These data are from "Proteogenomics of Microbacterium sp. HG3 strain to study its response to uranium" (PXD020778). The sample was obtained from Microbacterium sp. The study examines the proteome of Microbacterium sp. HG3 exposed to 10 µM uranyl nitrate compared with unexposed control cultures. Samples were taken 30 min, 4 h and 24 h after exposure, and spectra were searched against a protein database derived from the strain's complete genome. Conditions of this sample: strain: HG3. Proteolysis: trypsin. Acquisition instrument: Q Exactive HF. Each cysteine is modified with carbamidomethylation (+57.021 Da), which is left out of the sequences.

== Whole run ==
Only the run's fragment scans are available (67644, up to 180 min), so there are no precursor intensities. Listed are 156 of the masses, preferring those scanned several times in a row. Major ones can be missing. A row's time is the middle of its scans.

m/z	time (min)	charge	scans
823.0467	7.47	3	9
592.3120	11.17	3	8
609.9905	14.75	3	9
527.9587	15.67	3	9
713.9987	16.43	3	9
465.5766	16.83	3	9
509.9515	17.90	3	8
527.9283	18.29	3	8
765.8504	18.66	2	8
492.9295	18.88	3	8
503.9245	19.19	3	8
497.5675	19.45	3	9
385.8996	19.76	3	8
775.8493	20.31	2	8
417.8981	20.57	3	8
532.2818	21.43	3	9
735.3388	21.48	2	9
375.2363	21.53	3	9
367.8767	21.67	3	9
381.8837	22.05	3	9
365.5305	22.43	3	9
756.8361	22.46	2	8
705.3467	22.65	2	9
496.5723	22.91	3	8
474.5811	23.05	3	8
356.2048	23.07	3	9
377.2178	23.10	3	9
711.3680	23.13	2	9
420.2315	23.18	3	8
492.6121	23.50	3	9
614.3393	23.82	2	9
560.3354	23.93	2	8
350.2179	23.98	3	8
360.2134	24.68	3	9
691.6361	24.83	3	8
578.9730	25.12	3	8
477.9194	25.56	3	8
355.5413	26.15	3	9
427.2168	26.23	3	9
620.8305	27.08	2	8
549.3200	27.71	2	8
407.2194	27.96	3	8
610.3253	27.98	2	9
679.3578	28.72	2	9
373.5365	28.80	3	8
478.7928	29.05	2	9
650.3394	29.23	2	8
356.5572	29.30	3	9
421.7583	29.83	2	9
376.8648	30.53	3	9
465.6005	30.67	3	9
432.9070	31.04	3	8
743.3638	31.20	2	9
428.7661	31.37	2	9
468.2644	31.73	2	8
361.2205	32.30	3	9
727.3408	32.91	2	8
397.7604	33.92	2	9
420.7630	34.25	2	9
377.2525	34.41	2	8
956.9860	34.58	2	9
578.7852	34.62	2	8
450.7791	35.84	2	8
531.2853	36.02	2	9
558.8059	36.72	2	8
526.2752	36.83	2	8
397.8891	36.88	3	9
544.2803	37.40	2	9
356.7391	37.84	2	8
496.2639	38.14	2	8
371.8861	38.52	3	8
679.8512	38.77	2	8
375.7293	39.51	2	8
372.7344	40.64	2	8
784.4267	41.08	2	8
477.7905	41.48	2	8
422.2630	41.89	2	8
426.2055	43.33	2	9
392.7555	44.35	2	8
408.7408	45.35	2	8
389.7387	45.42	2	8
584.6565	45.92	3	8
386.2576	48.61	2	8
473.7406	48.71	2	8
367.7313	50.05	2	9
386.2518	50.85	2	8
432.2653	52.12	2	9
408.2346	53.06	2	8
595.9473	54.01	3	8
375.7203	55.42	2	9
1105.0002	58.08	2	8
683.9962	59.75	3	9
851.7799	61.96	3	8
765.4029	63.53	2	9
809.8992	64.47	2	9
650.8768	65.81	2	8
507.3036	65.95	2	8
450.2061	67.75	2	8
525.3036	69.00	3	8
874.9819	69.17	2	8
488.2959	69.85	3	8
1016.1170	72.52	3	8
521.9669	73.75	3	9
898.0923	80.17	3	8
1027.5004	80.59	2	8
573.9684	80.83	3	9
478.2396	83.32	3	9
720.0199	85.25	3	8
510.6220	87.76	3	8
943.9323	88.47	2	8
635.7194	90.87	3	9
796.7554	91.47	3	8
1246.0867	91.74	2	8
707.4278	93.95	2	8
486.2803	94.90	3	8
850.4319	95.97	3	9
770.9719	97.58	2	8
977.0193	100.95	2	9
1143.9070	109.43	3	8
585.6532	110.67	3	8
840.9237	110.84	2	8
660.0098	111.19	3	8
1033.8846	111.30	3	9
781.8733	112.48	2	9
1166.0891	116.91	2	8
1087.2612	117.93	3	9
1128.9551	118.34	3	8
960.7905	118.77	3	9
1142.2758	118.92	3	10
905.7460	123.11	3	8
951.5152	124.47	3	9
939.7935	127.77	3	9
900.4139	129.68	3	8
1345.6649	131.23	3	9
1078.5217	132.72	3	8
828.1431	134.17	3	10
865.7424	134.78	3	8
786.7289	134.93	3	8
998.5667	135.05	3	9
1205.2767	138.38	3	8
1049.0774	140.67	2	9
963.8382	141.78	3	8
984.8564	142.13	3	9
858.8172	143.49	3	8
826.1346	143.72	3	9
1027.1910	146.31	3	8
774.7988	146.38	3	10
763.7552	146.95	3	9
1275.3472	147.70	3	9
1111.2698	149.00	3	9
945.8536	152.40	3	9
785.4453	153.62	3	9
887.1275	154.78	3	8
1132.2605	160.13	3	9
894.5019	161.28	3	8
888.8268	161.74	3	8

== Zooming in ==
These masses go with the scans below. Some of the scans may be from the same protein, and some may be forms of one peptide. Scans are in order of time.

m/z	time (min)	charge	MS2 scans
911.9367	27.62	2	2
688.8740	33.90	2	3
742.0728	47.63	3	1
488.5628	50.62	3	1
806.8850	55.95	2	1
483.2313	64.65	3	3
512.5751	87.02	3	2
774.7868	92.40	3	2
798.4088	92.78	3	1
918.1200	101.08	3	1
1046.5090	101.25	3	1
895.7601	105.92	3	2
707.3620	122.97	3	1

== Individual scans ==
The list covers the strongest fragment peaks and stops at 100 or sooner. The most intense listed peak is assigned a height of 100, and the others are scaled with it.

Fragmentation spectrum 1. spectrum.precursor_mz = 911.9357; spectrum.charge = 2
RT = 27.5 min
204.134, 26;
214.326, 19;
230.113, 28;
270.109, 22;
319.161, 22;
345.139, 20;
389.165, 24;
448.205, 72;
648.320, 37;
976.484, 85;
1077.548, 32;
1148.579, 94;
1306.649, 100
Candidates:
1. ATDTQSAATSQLTVEDGK (almost certain, 99%)
Marked peaks:
204.134	y2
319.161	y3
448.205	y4
648.320	y6
1077.548	y10
1148.579	y11
1306.649	y13
389.165	b4
270.109	b3-H2O
230.113	int(TQ)
345.139	int(DTQ)

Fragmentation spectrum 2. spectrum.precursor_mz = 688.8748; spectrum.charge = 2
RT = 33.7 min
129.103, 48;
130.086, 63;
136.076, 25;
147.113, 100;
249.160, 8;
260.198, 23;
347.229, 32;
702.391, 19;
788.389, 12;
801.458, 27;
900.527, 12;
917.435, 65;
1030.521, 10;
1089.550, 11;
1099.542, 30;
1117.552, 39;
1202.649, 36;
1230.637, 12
Candidates:
1. YLREPEEISIK (almost certain, 99%)
Marked peaks:
147.113	y1
260.198	y2
347.229	y3
788.389	b6
917.435	b7
1030.521	b8
1117.552	b9
1230.637	b10
129.103	y1-H2O
130.086	y1-NH3
1099.542	b9-H2O
249.160	a2
1202.649	a10
136.076	Y immonium

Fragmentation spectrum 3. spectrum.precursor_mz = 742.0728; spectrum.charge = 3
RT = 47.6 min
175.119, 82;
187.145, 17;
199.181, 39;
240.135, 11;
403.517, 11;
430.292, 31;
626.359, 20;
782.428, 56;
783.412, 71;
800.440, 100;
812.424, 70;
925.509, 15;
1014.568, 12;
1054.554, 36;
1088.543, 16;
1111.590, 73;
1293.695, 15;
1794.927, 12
Candidates:
1. LLRQDADLEGVTLPASDRVR (highly likely, 90%)
Marked peaks:
175.119	y1
430.292	y3
800.440	y7
1014.568	y9
626.359	b5
812.424	b7
925.509	b8
1054.554	b9
1111.590	b10
1794.927	b17
782.428	y7-H2O
783.412	y7-NH3
1293.695	b12-H2O
199.181	a2

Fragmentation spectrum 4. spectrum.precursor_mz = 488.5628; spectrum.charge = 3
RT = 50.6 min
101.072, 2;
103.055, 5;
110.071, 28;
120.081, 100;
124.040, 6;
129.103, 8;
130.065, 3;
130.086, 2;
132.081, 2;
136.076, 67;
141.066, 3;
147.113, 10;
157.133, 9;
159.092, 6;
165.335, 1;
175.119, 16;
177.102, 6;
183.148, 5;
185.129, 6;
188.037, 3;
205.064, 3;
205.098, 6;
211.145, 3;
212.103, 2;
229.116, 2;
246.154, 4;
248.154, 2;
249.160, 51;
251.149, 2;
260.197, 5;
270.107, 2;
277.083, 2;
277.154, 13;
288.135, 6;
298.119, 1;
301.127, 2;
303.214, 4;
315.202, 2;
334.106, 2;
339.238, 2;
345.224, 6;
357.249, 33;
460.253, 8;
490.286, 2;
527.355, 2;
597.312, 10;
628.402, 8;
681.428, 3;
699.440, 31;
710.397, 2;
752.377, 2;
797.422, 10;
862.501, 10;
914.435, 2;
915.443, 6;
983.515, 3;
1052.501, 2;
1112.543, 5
Candidates:
1. FGM[Oxidation]EWSLHDVAR (almost certain, 99%)
Source protein: Formyltetrahydrofolate deformylase (purU, A0ACD4B4R7, Microbacterium maritypicum)
Marked peaks:
175.119	y1
246.154	y2
345.224	y3
460.253	y4
597.312	y5
710.397	y6
797.422	y7
983.515	y8
1112.543	y9
205.098	b2
288.135	b3-CH4SO
177.102	a2
334.106	int(GM[Oxidation]E)
110.071	H immonium
120.081	F immonium
159.092	W immonium

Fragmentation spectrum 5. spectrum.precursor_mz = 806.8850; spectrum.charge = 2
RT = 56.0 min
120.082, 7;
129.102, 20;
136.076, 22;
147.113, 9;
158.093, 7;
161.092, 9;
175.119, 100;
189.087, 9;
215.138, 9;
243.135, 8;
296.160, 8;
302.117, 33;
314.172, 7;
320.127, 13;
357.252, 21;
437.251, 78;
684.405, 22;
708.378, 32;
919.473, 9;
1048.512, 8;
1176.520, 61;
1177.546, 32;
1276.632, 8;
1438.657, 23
Candidates:
1. TSMVEELDRDYVR (highly likely, 90%)
Source protein: ABC transporter permease (MLI01_02750, A0A4Y4B4H9, Microbacterium maritypicum)
Marked peaks:
175.119	y1
437.251	y3
708.378	y5
189.087	b2
320.127	b3
1176.520	b10
1438.657	b12
158.093	y1-NH3
1048.512	y8-NH3
1177.546	y9-NH3
302.117	b3-H2O
161.092	a2
215.138	int(EL-CO)
243.135	int(EL)
136.076	Y immonium

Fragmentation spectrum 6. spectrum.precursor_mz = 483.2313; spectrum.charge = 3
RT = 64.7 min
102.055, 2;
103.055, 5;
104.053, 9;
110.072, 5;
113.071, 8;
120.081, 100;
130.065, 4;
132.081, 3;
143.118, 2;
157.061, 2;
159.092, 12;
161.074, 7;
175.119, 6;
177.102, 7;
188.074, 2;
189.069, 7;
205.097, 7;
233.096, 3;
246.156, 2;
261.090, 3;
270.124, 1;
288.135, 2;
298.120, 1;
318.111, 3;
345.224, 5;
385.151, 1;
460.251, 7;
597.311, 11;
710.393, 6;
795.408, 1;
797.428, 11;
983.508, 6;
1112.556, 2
Against scan 4, this peptide measures about 15.99 Da lighter. Shared peaks include scan 4's y2, y3, y4, y5, y6, y7, y8 and y9.
Candidates:
1. FGMEWSLHDVAR (almost certain, 99%)
Source protein: Formyltetrahydrofolate deformylase (purU, A0ACD4B4R7, Microbacterium maritypicum)
Marked peaks:
175.119	y1
246.156	y2
345.224	y3
460.251	y4
597.311	y5
710.393	y6
797.428	y7
983.508	y8
1112.556	y9
205.097	b2
177.102	a2
161.074	int(GM-CO)
189.069	int(GM)
233.096	int(ME-CO)
261.090	int(ME)
318.111	int(GME)
102.055	E immonium
104.053	M immonium
110.072	H immonium
120.081	F immonium
159.092	W immonium

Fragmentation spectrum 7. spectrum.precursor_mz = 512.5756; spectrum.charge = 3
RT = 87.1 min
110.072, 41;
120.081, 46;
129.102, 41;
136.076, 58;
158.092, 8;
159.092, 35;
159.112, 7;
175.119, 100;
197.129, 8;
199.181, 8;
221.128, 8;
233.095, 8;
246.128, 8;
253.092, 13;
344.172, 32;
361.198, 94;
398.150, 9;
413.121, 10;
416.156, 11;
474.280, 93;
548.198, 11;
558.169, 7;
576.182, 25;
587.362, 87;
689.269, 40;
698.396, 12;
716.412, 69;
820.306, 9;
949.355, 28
Candidates:
1. YDHCLMELLWR (almost certain, 99%)
Source protein: Formyltetrahydrofolate deformylase (purU, A0ACD4B4R7, Microbacterium maritypicum)
Marked peaks:
175.119	y1
361.198	y2
474.280	y3
587.362	y4
716.412	y5
416.156	b3
576.182	b4
689.269	b5
820.306	b6
949.355	b7
158.092	y1-NH3
344.172	y2-NH3
698.396	y5-H2O
398.150	b3-H2O
558.169	b4-H2O
253.092	int(DH)
413.121	int(DHC)
110.072	H immonium
136.076	Y immonium
159.092	W immonium

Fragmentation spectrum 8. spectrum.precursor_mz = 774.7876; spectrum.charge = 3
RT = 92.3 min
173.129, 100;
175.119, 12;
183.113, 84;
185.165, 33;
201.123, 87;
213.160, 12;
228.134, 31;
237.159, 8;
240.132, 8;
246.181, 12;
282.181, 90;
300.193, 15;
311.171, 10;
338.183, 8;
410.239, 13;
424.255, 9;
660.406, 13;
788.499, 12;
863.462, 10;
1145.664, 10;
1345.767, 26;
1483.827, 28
Candidates:
1. VTVLNLTVHSIDIEKGLMLVK (highly likely, 90%)
Marked peaks:
246.181	y2
660.406	y6
788.499	y7
1145.664	y10
1345.767	y12
201.123	b2
300.193	b3
183.113	b2-H2O
282.181	b3-H2O
173.129	a2
185.165	int(VL-CO)
213.160	int(VL)
228.134	int(LN)
338.183	int(TVH)

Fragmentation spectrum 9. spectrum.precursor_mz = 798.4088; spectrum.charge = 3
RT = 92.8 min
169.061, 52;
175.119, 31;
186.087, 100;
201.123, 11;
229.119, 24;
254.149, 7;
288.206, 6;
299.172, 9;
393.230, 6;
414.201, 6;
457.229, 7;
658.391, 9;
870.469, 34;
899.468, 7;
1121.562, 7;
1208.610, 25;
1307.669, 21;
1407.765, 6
Candidates:
1. GQLDIDITMVVSNHPDLAEAVR (highly likely, 90%)
Source protein: Formyltetrahydrofolate deformylase (purU, A0ACD4B4R7, Microbacterium maritypicum)
Marked peaks:
175.119	y1
658.391	y6
870.469	y8
1121.562	y10
1208.610	y11
1307.669	y12
186.087	b2
299.172	b3
414.201	b4
169.061	b2-NH3
201.123	int(LD-CO)
229.119	int(LD)
457.229	int(LDID)

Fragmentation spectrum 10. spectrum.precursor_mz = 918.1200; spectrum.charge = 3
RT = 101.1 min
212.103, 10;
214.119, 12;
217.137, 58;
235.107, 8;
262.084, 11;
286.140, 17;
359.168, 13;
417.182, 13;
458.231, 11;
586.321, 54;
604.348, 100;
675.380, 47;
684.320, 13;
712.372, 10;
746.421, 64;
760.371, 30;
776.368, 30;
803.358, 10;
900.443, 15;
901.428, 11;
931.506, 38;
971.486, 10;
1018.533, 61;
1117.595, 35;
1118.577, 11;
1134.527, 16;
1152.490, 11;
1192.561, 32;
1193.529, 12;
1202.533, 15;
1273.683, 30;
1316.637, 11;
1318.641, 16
Candidates: no reliable match

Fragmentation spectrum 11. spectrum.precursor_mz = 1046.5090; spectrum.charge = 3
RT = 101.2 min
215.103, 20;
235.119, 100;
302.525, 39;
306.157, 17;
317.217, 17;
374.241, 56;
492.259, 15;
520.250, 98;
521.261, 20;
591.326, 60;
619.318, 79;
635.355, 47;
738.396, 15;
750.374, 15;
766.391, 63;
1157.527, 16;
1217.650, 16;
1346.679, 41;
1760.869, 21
Candidates: unassigned

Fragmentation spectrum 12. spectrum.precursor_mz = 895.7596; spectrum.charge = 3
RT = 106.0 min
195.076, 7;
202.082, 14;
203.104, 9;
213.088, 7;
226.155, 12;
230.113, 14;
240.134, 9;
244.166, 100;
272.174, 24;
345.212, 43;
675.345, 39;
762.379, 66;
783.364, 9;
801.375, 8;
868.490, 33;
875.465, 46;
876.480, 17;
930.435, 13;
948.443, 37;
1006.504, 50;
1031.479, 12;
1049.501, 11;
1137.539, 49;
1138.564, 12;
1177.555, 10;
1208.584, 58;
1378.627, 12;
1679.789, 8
Candidates:
1. ETDLRDAFTQSNVAMMLSGSWTPK (almost certain, 99%)
Marked peaks:
244.166	y2
345.212	y3
675.345	y6
762.379	y7
875.465	y8
1006.504	y9
1137.539	y10
1208.584	y11
801.375	b7
948.443	b8
1049.501	b9
1177.555	b10
1378.627	b12
226.155	y2-H2O
213.088	b2-H2O
783.364	b7-H2O
930.435	b8-H2O
1031.479	b9-H2O
203.104	a2
202.082	int(SN)
230.113	int(TQ)

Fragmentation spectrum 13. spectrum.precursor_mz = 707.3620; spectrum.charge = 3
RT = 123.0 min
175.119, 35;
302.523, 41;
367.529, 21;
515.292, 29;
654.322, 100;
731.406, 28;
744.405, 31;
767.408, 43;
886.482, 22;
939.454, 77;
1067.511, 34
Candidates:
1. YVNFLFGLVQGDLGTYSAR (highly likely, 90%)
Source protein: ABC transporter permease (MLI01_02750, A0A4Y4B4H9, Microbacterium maritypicum)
Marked peaks:
175.119	y1
654.322	y6
767.408	y7
939.454	y9
1067.511	y10

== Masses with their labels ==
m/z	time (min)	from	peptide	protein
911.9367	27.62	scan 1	ATDTQSAATSQLTVEDGK	-
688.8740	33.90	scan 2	YLREPEEISIK	-
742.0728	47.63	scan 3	LLRQDADLEGVTLPASDRVR	-
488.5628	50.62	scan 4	FGM[Oxidation]EWSLHDVAR	purU
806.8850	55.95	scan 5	TSMVEELDRDYVR	ABC transporter permease (A0A4Y4B4H9)
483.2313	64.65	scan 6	FGMEWSLHDVAR	purU
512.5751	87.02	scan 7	YDHCLMELLWR	purU
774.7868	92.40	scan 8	VTVLNLTVHSIDIEKGLMLVK	-
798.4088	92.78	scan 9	GQLDIDITMVVSNHPDLAEAVR	purU
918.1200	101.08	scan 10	unassigned	-
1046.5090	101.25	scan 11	unassigned	-
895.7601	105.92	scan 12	ETDLRDAFTQSNVAMMLSGSWTPK	-
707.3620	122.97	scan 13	YVNFLFGLVQGDLGTYSAR	ABC transporter permease (A0A4Y4B4H9)

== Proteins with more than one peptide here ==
- Scans 4, 6, 7 and 9: 3 peptides of Formyltetrahydrofolate deformylase (purU, A0ACD4B4R7, Microbacterium maritypicum). These scans cover residues 78-89, 100-110 and 114-135 of its 283 residues.
- Scans 5 and 13: 2 peptides of ABC transporter permease (MLI01_02750, A0A4Y4B4H9, Microbacterium maritypicum). These scans cover residues 68-86 and 206-218 of its 318 residues.